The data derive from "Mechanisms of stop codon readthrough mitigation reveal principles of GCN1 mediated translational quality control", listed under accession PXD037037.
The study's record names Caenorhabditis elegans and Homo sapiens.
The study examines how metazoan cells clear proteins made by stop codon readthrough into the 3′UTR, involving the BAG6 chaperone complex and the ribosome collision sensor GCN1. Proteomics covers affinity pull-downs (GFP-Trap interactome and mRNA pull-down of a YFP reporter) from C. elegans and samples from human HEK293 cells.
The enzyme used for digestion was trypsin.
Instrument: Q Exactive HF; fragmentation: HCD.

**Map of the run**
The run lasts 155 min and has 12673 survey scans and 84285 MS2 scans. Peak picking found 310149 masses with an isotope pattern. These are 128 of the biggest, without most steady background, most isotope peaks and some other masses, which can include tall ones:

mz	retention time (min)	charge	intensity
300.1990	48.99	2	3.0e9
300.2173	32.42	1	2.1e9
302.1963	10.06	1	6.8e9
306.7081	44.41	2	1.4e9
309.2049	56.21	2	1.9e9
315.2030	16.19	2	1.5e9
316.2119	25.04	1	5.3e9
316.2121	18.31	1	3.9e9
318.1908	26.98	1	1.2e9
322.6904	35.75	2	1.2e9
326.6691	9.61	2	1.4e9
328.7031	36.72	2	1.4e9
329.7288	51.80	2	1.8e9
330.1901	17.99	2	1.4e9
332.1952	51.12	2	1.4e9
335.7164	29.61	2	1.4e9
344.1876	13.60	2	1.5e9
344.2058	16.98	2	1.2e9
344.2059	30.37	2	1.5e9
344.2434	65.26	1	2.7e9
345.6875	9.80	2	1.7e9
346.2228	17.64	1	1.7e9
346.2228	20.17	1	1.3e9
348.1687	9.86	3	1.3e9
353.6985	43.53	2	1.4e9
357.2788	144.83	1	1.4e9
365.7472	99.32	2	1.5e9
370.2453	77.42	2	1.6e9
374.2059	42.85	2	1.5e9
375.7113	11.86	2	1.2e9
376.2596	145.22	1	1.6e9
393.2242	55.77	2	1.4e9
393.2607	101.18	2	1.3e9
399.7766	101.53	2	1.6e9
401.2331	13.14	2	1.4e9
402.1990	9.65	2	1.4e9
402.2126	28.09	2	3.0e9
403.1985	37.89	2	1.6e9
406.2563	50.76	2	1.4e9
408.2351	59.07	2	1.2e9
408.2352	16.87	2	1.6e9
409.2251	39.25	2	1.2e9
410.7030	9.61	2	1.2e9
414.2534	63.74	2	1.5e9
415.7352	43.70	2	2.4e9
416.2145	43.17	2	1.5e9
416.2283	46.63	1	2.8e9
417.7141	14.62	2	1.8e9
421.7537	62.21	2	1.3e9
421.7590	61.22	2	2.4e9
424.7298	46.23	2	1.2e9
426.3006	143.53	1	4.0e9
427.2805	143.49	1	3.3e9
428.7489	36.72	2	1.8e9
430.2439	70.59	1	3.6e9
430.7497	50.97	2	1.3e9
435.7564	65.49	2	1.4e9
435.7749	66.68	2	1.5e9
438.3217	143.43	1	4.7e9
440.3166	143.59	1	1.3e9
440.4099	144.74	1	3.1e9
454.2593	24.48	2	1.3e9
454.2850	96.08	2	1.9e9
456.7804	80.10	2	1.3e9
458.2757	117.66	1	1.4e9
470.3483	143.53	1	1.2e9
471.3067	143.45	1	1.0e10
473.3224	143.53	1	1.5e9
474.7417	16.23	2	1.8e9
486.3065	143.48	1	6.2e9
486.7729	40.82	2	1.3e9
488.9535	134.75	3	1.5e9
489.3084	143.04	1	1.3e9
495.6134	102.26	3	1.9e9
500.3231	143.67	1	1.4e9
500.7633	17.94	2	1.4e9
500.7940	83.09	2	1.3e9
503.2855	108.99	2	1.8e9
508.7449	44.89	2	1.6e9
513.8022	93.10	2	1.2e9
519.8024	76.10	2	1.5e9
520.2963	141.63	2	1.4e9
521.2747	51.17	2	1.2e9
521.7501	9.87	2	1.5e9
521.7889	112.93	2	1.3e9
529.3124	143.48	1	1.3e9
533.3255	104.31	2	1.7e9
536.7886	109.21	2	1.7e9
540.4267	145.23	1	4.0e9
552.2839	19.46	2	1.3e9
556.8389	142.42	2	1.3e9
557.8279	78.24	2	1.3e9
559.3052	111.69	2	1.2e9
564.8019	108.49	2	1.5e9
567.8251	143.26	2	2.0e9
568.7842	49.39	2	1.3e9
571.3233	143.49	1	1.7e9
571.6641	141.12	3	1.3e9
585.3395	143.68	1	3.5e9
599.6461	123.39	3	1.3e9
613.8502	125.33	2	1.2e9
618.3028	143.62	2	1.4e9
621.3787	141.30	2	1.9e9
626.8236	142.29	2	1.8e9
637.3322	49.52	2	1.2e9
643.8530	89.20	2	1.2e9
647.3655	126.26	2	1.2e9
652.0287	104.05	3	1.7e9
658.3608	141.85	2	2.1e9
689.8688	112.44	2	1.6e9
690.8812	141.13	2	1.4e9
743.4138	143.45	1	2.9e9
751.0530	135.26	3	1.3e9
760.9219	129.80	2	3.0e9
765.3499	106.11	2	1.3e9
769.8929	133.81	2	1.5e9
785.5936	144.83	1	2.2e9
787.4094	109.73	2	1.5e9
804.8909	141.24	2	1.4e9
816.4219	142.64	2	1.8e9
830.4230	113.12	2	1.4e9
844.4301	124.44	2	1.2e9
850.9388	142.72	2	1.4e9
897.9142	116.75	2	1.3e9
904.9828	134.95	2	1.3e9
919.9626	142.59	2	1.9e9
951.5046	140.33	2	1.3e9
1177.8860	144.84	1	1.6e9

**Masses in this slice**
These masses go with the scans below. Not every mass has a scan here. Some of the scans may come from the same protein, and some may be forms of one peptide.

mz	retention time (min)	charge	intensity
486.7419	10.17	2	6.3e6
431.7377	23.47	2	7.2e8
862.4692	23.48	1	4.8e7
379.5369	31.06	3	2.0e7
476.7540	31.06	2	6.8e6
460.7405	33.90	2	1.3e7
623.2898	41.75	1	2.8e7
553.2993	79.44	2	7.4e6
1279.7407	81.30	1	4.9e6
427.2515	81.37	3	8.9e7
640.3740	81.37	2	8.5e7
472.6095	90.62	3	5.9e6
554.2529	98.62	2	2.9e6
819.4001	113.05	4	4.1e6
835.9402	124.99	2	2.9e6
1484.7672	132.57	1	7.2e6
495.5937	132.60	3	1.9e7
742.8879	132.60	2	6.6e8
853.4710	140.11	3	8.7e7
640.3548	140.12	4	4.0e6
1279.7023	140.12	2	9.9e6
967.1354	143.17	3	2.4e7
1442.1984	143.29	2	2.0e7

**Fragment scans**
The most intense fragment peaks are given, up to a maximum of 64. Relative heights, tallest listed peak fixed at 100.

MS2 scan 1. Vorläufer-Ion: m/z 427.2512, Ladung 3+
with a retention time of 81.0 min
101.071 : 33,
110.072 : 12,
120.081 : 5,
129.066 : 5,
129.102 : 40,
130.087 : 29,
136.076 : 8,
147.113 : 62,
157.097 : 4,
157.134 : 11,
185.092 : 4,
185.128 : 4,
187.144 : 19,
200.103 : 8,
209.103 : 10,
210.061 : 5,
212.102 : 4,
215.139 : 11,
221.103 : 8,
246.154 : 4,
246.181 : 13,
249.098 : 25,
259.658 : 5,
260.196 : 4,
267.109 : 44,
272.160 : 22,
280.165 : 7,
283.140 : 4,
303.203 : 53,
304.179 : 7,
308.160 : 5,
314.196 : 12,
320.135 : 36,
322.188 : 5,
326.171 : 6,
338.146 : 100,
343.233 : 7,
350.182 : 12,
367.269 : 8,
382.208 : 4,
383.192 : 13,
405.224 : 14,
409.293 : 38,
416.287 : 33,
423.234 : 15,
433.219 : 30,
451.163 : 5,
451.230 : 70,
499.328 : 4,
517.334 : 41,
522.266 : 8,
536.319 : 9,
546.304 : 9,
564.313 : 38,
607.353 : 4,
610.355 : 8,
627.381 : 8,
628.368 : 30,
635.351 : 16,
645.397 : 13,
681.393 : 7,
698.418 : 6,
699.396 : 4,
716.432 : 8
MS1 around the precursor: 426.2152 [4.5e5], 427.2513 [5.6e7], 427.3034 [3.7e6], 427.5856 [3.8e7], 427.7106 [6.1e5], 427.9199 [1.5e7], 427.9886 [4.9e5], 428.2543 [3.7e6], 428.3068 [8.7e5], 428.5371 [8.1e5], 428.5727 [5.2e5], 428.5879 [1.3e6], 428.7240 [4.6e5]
Ions assigned: y1 +K 147.113, y2 +V 246.181, y3 +G 303.203, y4 +L 416.287, y5 +T 517.334, y6 +Q 645.397, y7 +A 716.432, b2 +EH 267.109, b3 +A 338.146, b4 +L 451.230, b5 +L 564.313, b6 +A 635.351, b7²⁺ +Q 382.208, y1-H2O 129.102, y1-NH3 130.087, y5-H2O 499.328, y6-H2O 627.381, y6-NH3 628.368, y6-H2O²⁺ 314.196, y7-H2O 698.418, b2-H2O 249.098, b3-H2O 320.135, b4-H2O 433.219, b5-H2O 546.304, a4 423.234, a5 536.319, a6 607.353, internal GV 157.097, internal AL-CO 157.134, internal AL 185.128, internal TL-CO 187.144, internal AQ 200.103, internal HA 209.103, internal TL 215.139, internal TLG 272.160, internal HAL 322.188, imm(Q) 101.071, imm(H) 110.072
Proposed peptide: EHALLAQTLGVK
Posterior probability: 0.99
From: Elongation factor 1-alpha (eef-1A.1, P53013)

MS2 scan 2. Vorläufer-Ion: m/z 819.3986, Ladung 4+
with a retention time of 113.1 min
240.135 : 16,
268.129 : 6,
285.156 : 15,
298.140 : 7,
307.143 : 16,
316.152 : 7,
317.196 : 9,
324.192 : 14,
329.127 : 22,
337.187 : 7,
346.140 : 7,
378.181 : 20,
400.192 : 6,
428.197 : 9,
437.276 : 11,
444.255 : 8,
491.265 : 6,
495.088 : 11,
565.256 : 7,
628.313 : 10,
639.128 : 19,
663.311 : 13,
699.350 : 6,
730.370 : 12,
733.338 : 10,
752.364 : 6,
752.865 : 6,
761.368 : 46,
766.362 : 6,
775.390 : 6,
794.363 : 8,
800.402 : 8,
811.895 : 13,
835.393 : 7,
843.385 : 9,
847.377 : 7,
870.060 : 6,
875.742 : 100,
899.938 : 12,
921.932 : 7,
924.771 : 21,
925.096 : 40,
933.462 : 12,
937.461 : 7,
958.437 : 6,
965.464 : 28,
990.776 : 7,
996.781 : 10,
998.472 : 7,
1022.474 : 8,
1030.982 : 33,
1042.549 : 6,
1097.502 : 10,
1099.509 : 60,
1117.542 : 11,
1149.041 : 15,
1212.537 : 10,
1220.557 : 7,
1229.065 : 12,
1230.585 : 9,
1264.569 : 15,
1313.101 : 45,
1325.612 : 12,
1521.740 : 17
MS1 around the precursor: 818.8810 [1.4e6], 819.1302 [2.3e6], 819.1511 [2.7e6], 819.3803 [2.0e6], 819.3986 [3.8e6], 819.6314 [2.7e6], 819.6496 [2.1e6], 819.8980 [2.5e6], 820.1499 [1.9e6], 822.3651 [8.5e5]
Ions assigned: y2 +C[Carbamidomethyl]K 307.143, y3 +A 378.181, y4 +I 491.265, y5 +H 628.313, y6 +A 699.350, y7 +T 800.402, y8 +H 937.461, y9 +C[Carbamidomethyl] 1097.502, y10 +D 1212.537, y11 +L 1325.612, y11²⁺ 663.311, y13 +PV 1521.740, y13²⁺ 761.368, y14²⁺ +T 811.895, y16²⁺ +GY 921.932, y18²⁺ +SN 1022.474, y13-H2O²⁺ 752.364, y13-NH3²⁺ 752.865, b3-NH3 324.192, b4-NH3 437.276
Proposed peptide: QVIIMNHPGQISNGYTPVLDC[Carbamidomethyl]HTAHIAC[Carbamidomethyl]K
Posterior probability: 0.90
From: Elongation factor 1-alpha (eef-1A.1, P53013)

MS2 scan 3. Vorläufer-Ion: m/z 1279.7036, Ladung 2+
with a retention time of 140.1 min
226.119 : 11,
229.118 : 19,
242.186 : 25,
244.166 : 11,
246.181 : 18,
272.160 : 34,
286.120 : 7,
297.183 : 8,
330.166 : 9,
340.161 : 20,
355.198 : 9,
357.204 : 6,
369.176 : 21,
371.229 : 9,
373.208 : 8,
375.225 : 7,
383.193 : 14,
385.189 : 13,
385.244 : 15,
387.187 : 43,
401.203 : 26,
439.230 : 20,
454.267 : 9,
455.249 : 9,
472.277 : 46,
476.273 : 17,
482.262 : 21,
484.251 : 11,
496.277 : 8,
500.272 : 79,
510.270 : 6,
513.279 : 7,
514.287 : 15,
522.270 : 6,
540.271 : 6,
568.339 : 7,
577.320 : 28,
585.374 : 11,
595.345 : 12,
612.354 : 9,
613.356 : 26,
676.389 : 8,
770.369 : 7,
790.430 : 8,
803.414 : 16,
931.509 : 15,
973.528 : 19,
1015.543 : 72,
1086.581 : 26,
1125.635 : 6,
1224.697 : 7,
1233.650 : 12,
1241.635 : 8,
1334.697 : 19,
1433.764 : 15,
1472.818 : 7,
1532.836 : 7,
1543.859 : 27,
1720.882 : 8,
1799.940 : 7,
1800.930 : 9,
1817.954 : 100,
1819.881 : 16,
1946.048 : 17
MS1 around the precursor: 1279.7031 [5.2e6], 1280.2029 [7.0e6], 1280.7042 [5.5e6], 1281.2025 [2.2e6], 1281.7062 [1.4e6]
Ions assigned: y2 +VK 246.181, y3 +E 375.225, y4 +T 476.273, y5 +T 577.320, y6 +V 676.389, y7 +N 790.430, y9 +PQ 1015.543, y10 +A 1086.581, y11 +F 1233.650, y12 +T 1334.697, y13 +V 1433.764, y14 +V 1532.836, y16 +GM 1720.882, y17 +P 1817.954, y18 +K 1946.048, y18²⁺ 973.528, b2 +VE 229.118, b3 +T 330.166, b4 +G 387.187, b5 +I 500.272, b6 +I 613.356, b11 1125.635, b12 +V 1224.697, b14 +TF 1472.818, b15 +A 1543.859, y17-H2O 1799.940, y17-NH3 1800.930, b4-H2O 369.176, b5-H2O 482.262, b6-H2O 595.345, a5 472.277, internal PQ 226.119, internal IK 242.186, internal TGI 272.160, internal PGM 286.120, internal PQN 340.161, internal PGMV 385.189, internal TGII 385.244, internal ETGI 401.203, internal PQNV 439.230
Proposed peptide: VETGIIKPGMVVTFAPQNVTTEVK
Posterior probability: 0.99
From: Elongation factor 1-alpha (eef-1A.1, P53013)

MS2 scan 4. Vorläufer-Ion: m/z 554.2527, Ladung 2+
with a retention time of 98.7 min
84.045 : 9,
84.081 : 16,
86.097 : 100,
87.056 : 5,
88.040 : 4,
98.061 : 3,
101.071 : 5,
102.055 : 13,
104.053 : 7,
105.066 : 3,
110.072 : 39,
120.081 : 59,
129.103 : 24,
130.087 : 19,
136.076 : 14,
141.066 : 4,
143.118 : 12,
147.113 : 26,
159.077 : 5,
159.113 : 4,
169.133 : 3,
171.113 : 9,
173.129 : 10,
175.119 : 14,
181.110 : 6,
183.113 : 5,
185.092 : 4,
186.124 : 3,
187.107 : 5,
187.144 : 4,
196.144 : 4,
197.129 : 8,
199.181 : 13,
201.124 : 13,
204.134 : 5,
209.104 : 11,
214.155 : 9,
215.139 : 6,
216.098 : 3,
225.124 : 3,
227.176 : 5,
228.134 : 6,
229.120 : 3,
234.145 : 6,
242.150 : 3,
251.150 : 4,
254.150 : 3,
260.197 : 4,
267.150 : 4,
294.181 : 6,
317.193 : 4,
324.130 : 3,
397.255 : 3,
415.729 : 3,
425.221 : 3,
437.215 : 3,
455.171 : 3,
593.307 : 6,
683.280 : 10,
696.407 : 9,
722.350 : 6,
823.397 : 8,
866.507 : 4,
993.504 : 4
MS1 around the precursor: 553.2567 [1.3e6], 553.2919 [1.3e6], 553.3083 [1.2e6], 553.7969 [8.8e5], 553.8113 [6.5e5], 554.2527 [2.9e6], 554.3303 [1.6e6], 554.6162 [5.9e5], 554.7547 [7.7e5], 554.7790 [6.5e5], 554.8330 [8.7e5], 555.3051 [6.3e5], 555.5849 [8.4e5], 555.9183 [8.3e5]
Ions assigned: y1 +K 147.113, y2 +F 294.181, y3 +M 425.221, b2 +HA 209.104, b3 +D 324.130, b4 +M 455.171, b6 +LD 683.280, y1-H2O 129.103, y1-NH3 130.087, a2 181.110, internal LD-CO 201.124, internal LD 229.120, imm(K-NH3) 84.081, imm(L/I) 86.097, imm(D) 88.040, imm(M) 104.053, imm(H) 110.072, imm(F) 120.081
Proposed peptide: HADMLDMFK
Posterior probability: 0.99
From: B-box type zinc finger protein ncl-1 (ncl-1, P34611)

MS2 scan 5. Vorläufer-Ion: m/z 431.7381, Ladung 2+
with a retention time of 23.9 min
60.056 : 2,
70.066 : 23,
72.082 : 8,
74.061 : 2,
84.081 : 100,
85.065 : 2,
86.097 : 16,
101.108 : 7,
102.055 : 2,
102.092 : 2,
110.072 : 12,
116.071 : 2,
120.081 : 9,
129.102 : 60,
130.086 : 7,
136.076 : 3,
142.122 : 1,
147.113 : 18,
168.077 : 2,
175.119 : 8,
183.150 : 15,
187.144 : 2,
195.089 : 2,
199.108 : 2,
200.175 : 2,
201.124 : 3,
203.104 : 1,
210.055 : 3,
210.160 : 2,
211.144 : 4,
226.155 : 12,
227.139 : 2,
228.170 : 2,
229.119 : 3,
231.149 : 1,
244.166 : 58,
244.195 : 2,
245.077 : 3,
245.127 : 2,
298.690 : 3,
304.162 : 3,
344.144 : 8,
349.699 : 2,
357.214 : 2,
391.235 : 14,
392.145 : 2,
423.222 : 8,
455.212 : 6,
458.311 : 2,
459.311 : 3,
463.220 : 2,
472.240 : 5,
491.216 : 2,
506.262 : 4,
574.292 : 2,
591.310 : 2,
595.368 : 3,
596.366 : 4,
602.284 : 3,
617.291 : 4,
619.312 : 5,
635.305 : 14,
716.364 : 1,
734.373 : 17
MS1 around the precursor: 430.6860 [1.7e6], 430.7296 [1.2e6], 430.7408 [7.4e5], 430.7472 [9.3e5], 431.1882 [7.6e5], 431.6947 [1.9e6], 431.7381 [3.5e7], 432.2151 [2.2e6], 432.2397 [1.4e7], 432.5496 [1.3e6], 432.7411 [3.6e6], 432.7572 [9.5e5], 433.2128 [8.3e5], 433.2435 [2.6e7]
Ions assigned: y1 +K 147.113, y2 +P 244.166, y3 +F 391.235, y4 +D 506.262, y5 +E 635.305, y6 +V 734.373, b2 +KV 228.170, b3 +E 357.214, b4 +D 472.240, b5 +F 619.312, b6 +P 716.364, y1-H2O 129.102, y1-NH3 130.086, y2-H2O 226.155, y2-NH3 227.139, y5-H2O 617.291, b2-H2O 210.160, b2-NH3 211.144, b4-NH3 455.212, b5-NH3 602.284, a1 101.108, a2 200.175, p-NH3²⁺ 423.222, internal VE-CO 201.124, internal VE 229.119, internal ED 245.077, internal FP 245.127, internal VED 344.144, internal EDF 392.145, internal VEDF 491.216, imm(P) 70.066, imm(V) 72.082, imm(K-NH3) 84.081, imm(E) 102.055, imm(F) 120.081
Proposed peptide: KVEDFPK
Posterior probability: 0.99
From: Elongation factor 1-alpha (eef-1A.1, P53013)

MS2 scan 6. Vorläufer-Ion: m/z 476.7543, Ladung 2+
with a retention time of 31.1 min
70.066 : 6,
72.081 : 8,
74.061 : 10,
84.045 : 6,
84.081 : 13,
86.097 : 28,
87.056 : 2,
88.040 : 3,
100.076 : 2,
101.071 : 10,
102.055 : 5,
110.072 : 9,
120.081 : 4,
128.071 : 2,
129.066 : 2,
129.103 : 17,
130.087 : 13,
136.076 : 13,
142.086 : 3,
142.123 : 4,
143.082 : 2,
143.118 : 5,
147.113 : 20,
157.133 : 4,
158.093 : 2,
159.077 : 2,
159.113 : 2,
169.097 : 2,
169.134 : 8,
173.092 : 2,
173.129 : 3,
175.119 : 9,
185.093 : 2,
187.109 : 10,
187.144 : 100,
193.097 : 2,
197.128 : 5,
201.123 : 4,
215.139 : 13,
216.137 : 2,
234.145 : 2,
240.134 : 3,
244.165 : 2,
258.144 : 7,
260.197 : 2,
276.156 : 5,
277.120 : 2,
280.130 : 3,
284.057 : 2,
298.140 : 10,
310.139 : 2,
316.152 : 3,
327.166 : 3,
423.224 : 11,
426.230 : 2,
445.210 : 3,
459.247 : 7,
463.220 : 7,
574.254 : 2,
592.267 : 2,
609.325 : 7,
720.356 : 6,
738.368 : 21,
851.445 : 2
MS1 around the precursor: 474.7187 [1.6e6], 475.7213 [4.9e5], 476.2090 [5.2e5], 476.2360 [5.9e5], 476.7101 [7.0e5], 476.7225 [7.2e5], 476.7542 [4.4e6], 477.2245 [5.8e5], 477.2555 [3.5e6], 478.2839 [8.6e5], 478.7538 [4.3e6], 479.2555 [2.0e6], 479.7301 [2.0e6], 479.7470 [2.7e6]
Ions assigned: y1 +K 147.113, y2 +E 276.156, y3 +F 423.224, y4 +K[Carboxymethyl] 609.325, y5 +E 738.368, y6 +I 851.445, y6²⁺ 426.230, b2 +TI 215.139, y1-H2O 129.103, y1-NH3 130.087, y2-H2O 258.144, y5-H2O 720.356, b2-H2O 197.128, a1 74.061, a2 187.144, internal FE 277.120, internal EK[Carboxymethyl]-H2O 298.140, internal EK[Carboxymethyl] 316.152, internal EK[Carboxymethyl]F-H2O 445.210, internal EK[Carboxymethyl]F 463.220, imm(E-H2O) 84.045, imm(K-NH3) 84.081, imm(L/I) 86.097, imm(E) 102.055, imm(F) 120.081
Proposed peptide: TIEK[Carboxymethyl]FEK
Posterior probability: 0.75
From: Elongation factor 1-alpha (eef-1A.1, P53013) (or a close relative), if the peptide is right

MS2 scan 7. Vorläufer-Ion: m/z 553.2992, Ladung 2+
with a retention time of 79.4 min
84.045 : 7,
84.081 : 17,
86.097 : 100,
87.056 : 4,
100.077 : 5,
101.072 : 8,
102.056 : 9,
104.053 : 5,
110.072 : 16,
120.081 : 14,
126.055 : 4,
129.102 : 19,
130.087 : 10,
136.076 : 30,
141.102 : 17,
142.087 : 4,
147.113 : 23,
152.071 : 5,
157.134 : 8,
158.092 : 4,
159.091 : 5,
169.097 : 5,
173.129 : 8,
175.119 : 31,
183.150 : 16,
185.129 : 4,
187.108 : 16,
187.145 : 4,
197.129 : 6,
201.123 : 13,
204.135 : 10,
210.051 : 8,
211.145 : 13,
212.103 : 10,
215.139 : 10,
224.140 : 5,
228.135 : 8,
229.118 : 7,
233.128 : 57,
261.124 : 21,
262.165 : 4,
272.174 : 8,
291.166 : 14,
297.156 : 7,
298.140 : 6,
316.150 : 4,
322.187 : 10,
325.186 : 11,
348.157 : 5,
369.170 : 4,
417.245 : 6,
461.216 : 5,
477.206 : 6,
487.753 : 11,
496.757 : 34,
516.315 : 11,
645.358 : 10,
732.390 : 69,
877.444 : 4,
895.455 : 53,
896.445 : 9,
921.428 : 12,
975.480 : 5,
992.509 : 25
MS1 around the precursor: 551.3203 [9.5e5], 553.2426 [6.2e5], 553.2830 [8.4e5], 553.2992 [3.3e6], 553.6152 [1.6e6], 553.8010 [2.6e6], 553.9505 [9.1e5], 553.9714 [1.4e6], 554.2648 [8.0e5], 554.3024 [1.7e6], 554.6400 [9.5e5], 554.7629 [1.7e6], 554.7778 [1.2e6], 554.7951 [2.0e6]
Ions assigned: y1 +R 175.119, y3 +IE 417.245, y4 +V 516.315, y5 +E 645.358, y6 +S 732.390, y7 +Y 895.455, y8 +P 992.509, y8²⁺ 496.757, b2 +IP 211.145, y1-NH3 158.092, y7-H2O 877.444, y8-NH3 975.480, y8-H2O²⁺ 487.753, a2 183.150, internal EV-CO 201.123, internal EV 229.118, internal PY-CO 233.128, internal PY 261.124, internal SEV-H2O 298.140, internal SEV 316.150, internal PYS 348.157, imm(E-H2O) 84.045, imm(L/I) 86.097, imm(E) 102.056, imm(Y) 136.076
Proposed peptide: IPYSEVIER
Posterior probability: 0.99
From: Kynurenine 3-monooxygenase (kmo-1, Q21795)

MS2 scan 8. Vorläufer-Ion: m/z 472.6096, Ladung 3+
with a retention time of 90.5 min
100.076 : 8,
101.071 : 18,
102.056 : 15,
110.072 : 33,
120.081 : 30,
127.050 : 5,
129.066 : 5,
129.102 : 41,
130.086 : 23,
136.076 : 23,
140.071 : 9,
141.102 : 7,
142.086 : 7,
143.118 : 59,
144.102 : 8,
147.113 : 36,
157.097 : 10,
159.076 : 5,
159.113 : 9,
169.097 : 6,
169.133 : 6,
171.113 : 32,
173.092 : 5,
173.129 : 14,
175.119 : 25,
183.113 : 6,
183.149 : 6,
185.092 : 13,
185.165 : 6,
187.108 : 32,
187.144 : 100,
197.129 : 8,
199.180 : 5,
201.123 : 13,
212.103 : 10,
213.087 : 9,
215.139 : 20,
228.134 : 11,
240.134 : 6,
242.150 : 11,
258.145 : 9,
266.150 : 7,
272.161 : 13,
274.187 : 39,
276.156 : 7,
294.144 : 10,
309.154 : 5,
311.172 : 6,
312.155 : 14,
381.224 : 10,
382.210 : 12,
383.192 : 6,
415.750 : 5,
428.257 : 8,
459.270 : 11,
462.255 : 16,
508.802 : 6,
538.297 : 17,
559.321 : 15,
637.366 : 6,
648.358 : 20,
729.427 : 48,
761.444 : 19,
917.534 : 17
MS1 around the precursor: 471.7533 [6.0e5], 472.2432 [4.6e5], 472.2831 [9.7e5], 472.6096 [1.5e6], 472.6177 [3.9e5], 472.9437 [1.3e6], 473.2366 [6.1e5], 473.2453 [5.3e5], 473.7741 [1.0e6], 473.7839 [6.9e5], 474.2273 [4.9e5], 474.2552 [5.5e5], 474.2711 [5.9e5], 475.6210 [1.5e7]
Ions assigned: y1 +K 147.113, y2 +E 276.156, y4 +SV 462.255, y5 +K[Carboxymethyl] 648.358, y6 +I 761.444, y6²⁺ 381.224, y8 +GV 917.534, y8²⁺ 459.270, y9²⁺ +V 508.802, y1-H2O 129.102, y1-NH3 130.086, y2-H2O 258.145, b2-H2O 212.103, b2-NH3 213.087, b3-H2O 311.172, b3-NH3 312.155, b4-H2O 382.210, b4-NH3 383.192, b6-H2O 538.297, b7-H2O 637.366, a1 101.071, internal AVG 228.134, internal TVA 272.161, imm(E) 102.056
Proposed peptide: QTVAVGVIK[Carboxymethyl]SVEK
Posterior probability: 0.75
From: Elongation factor 1-alpha (eef-1A.1, P53013), if the peptide is right

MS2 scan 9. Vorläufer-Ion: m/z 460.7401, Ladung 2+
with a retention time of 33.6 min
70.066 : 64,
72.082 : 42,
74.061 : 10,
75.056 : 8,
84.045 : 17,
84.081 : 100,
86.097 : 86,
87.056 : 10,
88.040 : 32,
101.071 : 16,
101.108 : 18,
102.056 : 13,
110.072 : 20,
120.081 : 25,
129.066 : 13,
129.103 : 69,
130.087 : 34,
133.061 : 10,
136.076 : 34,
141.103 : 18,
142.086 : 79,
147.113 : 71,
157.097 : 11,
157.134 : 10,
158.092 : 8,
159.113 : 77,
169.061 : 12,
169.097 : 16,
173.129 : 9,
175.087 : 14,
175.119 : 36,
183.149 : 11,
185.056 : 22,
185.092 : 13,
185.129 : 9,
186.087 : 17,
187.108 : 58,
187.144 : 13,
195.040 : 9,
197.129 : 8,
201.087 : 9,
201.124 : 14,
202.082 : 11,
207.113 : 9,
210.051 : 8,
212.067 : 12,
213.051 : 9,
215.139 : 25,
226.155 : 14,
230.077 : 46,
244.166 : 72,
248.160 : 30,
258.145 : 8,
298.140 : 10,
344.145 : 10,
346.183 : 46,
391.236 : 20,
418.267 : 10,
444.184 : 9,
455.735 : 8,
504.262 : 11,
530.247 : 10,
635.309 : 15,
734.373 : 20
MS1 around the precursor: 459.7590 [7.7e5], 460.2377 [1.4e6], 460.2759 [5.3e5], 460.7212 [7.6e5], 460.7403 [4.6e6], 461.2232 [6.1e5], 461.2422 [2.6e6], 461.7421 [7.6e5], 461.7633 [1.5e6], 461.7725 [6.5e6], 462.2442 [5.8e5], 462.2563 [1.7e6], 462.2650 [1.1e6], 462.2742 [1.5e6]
Relative to scan 5, the neutral mass is about 58.00 Da heavier. Shared peaks include scan 5's y1, y2, y3, y5 and y6. Shifted by that mass: that scan's b4 to 530.247.
Ions assigned: y1 +K 147.113, y2 +P 244.166, y3 +F 391.236, y5 +ED 635.309, y6 +V 734.373, b4 530.247, y1-H2O 129.103, y1-NH3 130.087, y2-H2O 226.155, a1 159.113, internal VED 344.145, imm(P) 70.066, imm(V) 72.082, imm(E-H2O) 84.045, imm(K-NH3) 84.081, imm(D) 88.040, imm(K) 101.108, imm(E) 102.056, imm(F) 120.081
Proposed peptide: K[Carboxymethyl]VEDFPK
Posterior probability: 0.75
From: Elongation factor 1-alpha (eef-1A.1, P53013), if the peptide is right

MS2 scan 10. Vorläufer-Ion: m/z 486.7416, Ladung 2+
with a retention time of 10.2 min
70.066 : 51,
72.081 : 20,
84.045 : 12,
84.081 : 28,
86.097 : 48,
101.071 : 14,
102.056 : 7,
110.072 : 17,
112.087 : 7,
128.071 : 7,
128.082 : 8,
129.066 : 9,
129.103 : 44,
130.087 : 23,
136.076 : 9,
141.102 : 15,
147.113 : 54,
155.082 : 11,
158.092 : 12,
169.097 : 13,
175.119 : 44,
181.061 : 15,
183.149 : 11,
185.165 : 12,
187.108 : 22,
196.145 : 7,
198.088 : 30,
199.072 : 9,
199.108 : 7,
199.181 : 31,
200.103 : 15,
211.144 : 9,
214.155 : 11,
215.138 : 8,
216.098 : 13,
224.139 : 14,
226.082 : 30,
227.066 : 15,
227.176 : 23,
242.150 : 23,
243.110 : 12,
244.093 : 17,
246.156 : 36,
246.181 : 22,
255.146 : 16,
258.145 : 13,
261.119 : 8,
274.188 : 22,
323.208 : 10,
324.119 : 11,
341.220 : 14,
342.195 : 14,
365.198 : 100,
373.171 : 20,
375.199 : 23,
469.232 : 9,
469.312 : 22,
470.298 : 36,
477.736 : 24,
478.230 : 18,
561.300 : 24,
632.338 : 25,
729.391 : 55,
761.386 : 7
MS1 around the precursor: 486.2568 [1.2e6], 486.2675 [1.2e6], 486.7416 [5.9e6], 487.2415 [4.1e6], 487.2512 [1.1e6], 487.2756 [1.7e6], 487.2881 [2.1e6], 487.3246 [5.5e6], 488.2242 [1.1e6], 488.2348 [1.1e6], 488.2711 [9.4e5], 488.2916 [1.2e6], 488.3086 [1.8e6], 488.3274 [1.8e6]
Ions assigned: y1 +R 175.119, y2 +A 246.156, y3 +E 375.199, y4 +K[Carboxymethyl] 561.300, y5 +A 632.338, y6 +P 729.391, y6²⁺ 365.198, b2 +QD 244.093, y1-NH3 158.092, b2-H2O 226.082, b2-NH3 227.066, b3-NH3 324.119, a1 101.071, a2 216.098, p-H2O²⁺ 477.736, p-NH3²⁺ 478.230, imm(P) 70.066, imm(E-H2O) 84.045, imm(E) 102.056, imm(R-NH3) 112.087
Proposed peptide: QDPAK[Carboxymethyl]EAR
Posterior probability: 0.75
From: Elongation factor 1-alpha (eef-1A.1, P53013), if the peptide is right

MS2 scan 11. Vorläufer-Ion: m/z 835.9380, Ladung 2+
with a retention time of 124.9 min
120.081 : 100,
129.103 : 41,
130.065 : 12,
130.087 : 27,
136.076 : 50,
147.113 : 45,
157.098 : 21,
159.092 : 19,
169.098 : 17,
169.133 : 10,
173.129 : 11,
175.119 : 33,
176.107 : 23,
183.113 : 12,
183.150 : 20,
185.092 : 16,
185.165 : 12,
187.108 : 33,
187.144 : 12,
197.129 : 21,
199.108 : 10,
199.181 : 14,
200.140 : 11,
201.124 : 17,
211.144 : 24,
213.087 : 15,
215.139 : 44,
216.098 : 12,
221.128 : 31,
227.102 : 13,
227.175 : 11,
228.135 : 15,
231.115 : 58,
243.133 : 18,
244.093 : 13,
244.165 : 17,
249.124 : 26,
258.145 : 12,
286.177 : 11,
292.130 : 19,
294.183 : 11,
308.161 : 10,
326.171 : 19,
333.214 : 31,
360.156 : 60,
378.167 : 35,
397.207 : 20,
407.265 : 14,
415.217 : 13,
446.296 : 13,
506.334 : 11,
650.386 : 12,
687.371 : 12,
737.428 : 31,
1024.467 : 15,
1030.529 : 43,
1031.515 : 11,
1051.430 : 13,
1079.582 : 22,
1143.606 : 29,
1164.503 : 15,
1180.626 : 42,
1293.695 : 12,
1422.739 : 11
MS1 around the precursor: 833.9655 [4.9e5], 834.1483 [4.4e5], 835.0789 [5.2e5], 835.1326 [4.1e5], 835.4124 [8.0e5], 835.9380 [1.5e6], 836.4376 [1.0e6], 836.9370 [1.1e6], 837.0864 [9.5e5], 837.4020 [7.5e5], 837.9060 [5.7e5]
Ions assigned: y1 +K 147.113, y2 +K[Carboxymethyl] 333.214, y3 +I 446.296, y5 +GF 650.386, y6 +S 737.428, y9 +NEV 1079.582, y10 +T 1180.626, y11 +I 1293.695, y12 +E 1422.739, b2 +FT 249.124, b3 +E 378.167, y1-H2O 129.103, y1-NH3 130.087, b2-H2O 231.115, b3-H2O 360.156, a2 221.128, internal SGF 292.130, imm(F) 120.081
Proposed peptide: FTEITNEVSGFIK[Carboxymethyl]K
Posterior probability: 0.75
From: Elongation factor 1-alpha (eef-1A.1, P53013), if the peptide is right

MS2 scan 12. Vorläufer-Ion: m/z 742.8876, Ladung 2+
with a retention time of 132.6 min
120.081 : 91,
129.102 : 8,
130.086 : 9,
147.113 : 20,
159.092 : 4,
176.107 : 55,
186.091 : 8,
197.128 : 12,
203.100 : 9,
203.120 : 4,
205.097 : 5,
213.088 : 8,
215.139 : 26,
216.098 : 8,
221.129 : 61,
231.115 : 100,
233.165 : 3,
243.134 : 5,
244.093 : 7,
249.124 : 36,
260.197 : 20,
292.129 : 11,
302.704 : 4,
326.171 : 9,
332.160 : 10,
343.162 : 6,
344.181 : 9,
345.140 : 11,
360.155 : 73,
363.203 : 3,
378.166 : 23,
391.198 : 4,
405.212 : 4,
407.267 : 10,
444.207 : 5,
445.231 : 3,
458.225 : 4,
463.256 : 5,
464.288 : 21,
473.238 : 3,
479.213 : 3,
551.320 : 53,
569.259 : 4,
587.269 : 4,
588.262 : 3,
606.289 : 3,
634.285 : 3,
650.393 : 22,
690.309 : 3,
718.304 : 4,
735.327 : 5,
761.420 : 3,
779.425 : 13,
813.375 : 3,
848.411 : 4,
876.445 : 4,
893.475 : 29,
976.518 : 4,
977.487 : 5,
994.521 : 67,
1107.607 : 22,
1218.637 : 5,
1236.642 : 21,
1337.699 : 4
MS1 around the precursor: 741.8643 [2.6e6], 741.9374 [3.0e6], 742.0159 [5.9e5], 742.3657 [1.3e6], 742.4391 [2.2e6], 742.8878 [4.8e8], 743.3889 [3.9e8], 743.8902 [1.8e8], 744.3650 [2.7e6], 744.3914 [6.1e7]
Ions assigned: y1 +K 147.113, y2 +I 260.197, y3 +F 407.267, y4 +G 464.288, y5 +S 551.320, y6 +V 650.393, y7 +E 779.425, y8 +N 893.475, y9 +T 994.521, y10 +I 1107.607, y11 +E 1236.642, y12 +T 1337.699, b2 +FT 249.124, b3 +E 378.166, y1-H2O 129.102, y1-NH3 130.086, y7-H2O 761.420, y8-NH3 876.445, y9-H2O 976.518, y9-NH3 977.487, y11-H2O 1218.637, b2-H2O 231.115, b3-H2O 360.155, b4-H2O 473.238, a2 221.129, internal IT-H2O 197.128, internal GF 205.097, internal IT 215.139, internal TN 216.098, internal EI 243.134, internal NE 244.093, internal SGF 292.129, internal TEI-H2O 326.171, internal NEV 343.162, internal TEI 344.181, internal TNE 345.140, internal VSGF 391.198, internal SGFI 405.212, internal TNEV 444.207, internal TEIT 445.231, internal EITN 458.225, imm(F) 120.081
Proposed peptide: FTEITNEVSGFIK
Posterior probability: 0.99
From: Elongation factor 1-alpha (eef-1A.1, P53013)

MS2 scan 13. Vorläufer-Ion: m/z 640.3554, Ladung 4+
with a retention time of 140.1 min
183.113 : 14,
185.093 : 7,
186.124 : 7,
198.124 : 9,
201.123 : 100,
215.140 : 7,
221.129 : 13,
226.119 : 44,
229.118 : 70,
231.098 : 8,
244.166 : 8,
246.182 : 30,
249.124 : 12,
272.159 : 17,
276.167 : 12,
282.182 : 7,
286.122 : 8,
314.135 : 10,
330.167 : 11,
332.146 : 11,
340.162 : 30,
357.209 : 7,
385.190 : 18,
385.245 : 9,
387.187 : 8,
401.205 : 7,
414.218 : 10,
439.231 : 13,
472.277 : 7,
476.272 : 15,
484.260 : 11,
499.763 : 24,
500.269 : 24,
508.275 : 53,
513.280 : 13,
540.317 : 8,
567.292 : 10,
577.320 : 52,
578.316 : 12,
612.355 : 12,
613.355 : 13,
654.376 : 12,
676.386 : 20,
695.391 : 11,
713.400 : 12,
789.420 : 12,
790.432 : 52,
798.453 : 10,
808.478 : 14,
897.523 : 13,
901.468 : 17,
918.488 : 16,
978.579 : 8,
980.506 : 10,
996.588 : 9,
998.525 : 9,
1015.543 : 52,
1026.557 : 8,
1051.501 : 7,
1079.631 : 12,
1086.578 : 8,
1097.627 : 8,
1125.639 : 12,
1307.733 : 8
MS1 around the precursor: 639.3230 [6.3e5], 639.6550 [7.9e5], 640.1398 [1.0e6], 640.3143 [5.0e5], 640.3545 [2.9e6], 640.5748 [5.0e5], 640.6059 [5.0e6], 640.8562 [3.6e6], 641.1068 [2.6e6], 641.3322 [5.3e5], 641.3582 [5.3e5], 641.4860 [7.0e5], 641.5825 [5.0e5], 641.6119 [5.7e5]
Same neutral mass as scan 3, at another charge and at about the same time. The peaks in common include that scan's b11, y2, y4, y5, y6, y7, y9 and y10.
Ions assigned: y2 +VK 246.182, y4 +TE 476.272, y5 +T 577.320, y6 +V 676.386, y7 +N 790.432, y8 +Q 918.488, y9 +P 1015.543, y9²⁺ 508.275, y10 +A 1086.578, b2 +VE 229.118, b3 +T 330.167, b4 +G 387.187, b5 +I 500.269, b6 +I 613.355, b10 1026.557, b11 +V 1125.639, y3-H2O 357.209, y8-NH3 901.468, y9-NH3 998.525, y9-NH3²⁺ 499.763, b13-H2O 1307.733, b13-H2O²⁺ 654.376, a2 201.123, a5 472.277, internal PQ-CO 198.124, internal TF-CO 221.129, internal PQ 226.119, internal ET 231.098, internal TF 249.124, internal TGI 272.159, internal PGM 286.122, internal TTE-H2O 314.135, internal TTE 332.146, internal PQN 340.162, internal PGMV 385.190, internal TGII 385.245, internal ETGI 401.205, internal KPGM 414.218, internal PQNV 439.231, internal PGMVV 484.260
Proposed peptide: VETGIIKPGMVVTFAPQNVTTEVK
Posterior probability: 0.99
From: Elongation factor 1-alpha (eef-1A.1, P53013)

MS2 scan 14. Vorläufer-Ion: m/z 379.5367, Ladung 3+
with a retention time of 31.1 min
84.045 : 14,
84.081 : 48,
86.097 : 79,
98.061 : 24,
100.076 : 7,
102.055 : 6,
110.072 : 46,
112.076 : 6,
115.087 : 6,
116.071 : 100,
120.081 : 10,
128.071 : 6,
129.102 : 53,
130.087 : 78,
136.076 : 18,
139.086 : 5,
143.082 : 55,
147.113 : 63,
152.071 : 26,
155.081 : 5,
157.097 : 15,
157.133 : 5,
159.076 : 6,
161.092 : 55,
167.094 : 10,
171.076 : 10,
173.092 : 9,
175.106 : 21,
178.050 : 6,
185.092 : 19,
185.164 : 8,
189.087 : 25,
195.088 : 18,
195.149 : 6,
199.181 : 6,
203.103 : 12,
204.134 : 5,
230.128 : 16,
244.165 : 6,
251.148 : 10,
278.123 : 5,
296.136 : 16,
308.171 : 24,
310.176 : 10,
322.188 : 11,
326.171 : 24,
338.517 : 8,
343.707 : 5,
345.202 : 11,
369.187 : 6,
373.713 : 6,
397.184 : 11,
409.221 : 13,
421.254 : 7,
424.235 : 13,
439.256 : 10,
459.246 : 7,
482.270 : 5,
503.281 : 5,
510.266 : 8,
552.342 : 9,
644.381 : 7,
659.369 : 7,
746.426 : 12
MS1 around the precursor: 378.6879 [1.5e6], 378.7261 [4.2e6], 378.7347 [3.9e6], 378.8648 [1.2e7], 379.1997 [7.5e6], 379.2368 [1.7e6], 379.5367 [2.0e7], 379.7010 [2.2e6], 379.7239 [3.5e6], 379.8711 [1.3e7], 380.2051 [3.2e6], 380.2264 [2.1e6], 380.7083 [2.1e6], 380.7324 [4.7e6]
Ions assigned: no assignments
Proposed peptide: unknown

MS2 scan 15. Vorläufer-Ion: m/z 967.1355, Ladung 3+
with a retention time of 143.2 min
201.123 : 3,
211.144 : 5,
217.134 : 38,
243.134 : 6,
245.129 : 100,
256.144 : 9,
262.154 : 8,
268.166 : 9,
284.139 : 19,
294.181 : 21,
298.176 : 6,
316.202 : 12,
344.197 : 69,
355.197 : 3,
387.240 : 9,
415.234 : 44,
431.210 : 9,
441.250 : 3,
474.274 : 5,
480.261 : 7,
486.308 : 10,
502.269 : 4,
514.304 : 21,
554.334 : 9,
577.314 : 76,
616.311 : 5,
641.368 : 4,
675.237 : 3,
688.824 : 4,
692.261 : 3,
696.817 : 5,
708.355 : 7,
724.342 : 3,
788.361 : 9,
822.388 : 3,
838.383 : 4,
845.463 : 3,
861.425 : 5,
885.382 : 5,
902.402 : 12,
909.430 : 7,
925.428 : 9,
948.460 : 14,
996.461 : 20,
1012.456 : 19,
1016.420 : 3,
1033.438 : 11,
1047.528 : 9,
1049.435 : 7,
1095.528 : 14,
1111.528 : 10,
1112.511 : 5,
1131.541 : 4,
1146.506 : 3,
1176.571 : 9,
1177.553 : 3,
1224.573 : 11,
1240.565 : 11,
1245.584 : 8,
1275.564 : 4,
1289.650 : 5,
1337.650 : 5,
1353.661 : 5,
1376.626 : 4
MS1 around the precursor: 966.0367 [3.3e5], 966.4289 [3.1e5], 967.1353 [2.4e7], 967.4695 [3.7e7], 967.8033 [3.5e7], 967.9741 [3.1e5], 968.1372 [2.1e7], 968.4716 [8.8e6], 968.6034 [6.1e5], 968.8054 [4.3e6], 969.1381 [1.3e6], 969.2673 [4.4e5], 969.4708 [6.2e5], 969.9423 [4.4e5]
Ions assigned: y2 +FK 294.181, y3 +W 480.261, y4 +P 577.314, y5 +M 708.355, y7 +SN 909.430, y8 +S 996.461, y9 +V 1095.528, y10 +E 1224.573, y11 +L 1337.650, b3 +AVP 268.166, b4 +F 415.234, b5 +V 514.304, a4 387.240, a5 486.308, internal PIS 298.176, internal VPF 344.197, internal PISG 355.197, internal PWF 431.210, internal PFVP 441.250, internal PISGF 502.269, internal PFVPI 554.334, internal PISGFN 616.311, internal PFVPIS 641.368
Proposed peptide: AVPFVPISGFNGDNM[Oxidation]LEVSSNMPWFK
Posterior probability: 0.95
Also possible: AVPFVPISGFNGDNMLEVSSNM[Oxidation]PWFK [0.05]
Localization is not certain.
From: Elongation factor 1-alpha (eef-1A.1, P53013)

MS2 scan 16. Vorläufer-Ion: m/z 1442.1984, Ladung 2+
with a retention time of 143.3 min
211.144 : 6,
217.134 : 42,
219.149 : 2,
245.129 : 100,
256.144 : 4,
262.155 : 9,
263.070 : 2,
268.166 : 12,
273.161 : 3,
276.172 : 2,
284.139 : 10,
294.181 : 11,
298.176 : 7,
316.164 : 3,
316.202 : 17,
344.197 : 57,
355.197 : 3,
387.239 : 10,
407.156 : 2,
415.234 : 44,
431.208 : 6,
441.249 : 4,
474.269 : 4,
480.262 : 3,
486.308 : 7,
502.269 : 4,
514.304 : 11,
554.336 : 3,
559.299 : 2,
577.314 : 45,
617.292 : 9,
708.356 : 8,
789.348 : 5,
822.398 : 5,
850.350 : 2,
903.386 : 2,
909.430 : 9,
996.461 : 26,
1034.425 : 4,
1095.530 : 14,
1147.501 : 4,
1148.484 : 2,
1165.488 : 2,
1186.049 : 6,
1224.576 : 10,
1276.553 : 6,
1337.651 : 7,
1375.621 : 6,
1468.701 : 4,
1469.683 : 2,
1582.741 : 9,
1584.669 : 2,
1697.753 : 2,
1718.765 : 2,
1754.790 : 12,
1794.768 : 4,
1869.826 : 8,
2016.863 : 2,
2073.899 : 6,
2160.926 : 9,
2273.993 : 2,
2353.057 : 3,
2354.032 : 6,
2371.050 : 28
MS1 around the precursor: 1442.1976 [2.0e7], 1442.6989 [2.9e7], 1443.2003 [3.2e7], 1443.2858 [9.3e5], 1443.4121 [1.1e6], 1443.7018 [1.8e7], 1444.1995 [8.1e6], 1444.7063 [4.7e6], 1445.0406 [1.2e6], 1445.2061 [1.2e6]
Compared with scan 15, this peptide measures about 16.00 Da lighter. Shared peaks include that scan's y3, y4, y5, y7, y8, y9, y10 and y11.
Ions assigned: y2 +FK 294.181, y3 +W 480.262, y4 +P 577.314, y5 +M 708.356, y6 +N 822.398, y7 +S 909.430, y8 +S 996.461, y9 +V 1095.530, y10 +E 1224.576, y11 +L 1337.651, y12 +M 1468.701, y13 +N 1582.741, y15 +GD 1754.790, b3 +AVP 268.166, b4 +F 415.234, b5 +V 514.304, y2-H2O 276.172, y4-H2O 559.299, y21-NH3 2353.057, a4 387.239, a5 486.308, internal PIS 298.176, internal VPF 344.197, internal PISG 355.197, internal PWF 431.208, internal PFVP 441.249, internal PISGF 502.269, internal PFVPI 554.336
Proposed peptide: AVPFVPISGFNGDNMLEVSSNMPWFK
Posterior probability: 0.99
From: Elongation factor 1-alpha (eef-1A.1, P53013)

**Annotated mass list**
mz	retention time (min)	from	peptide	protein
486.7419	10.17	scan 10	QDPAK[Carboxymethyl]EAR (uncertain)	eef-1A.1, if the peptide is right
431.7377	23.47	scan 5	KVEDFPK	eef-1A.1
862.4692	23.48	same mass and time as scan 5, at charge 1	KVEDFPK	eef-1A.1
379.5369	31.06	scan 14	unknown	-
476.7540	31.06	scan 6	TIEK[Carboxymethyl]FEK (uncertain)	eef-1A.1 (or a close relative), if the peptide is right
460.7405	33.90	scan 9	K[Carboxymethyl]VEDFPK (uncertain)	eef-1A.1, if the peptide is right
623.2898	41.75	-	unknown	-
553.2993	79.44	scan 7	IPYSEVIER	kmo-1
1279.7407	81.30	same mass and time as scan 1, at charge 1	EHALLAQTLGVK	eef-1A.1
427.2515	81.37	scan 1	EHALLAQTLGVK	eef-1A.1
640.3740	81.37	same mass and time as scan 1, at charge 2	EHALLAQTLGVK	eef-1A.1
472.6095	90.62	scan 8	QTVAVGVIK[Carboxymethyl]SVEK (uncertain)	eef-1A.1, if the peptide is right
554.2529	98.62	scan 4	HADMLDMFK	ncl-1
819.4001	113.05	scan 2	QVIIMNHPGQISNGYTPVLDC[Carbamidomethyl]HTAHIAC[Carbamidomethyl]K	eef-1A.1
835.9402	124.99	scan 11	FTEITNEVSGFIK[Carboxymethyl]K (uncertain)	eef-1A.1, if the peptide is right
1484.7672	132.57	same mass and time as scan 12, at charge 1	FTEITNEVSGFIK	eef-1A.1
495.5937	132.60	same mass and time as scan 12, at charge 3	FTEITNEVSGFIK	eef-1A.1
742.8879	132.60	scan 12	FTEITNEVSGFIK	eef-1A.1
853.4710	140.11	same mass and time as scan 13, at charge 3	VETGIIKPGMVVTFAPQNVTTEVK	eef-1A.1
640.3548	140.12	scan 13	VETGIIKPGMVVTFAPQNVTTEVK	eef-1A.1
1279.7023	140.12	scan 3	VETGIIKPGMVVTFAPQNVTTEVK	eef-1A.1
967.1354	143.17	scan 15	AVPFVPISGFNGDNM[Oxidation]LEVSSNMPWFK (site uncertain)	eef-1A.1
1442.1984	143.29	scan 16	AVPFVPISGFNGDNMLEVSSNMPWFK	eef-1A.1

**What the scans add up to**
- Scans 1, 2, 3, 5, 12, 13, 15 and 16: 6 peptides of Elongation factor 1-alpha (eef-1A.1, P53013). These scans cover residues 135-146, 167-179, 187-212, 267-290, 343-371 and 386-392 of its 463 residues. Scans 6, 8, 9, 10 and 11 may belong here too.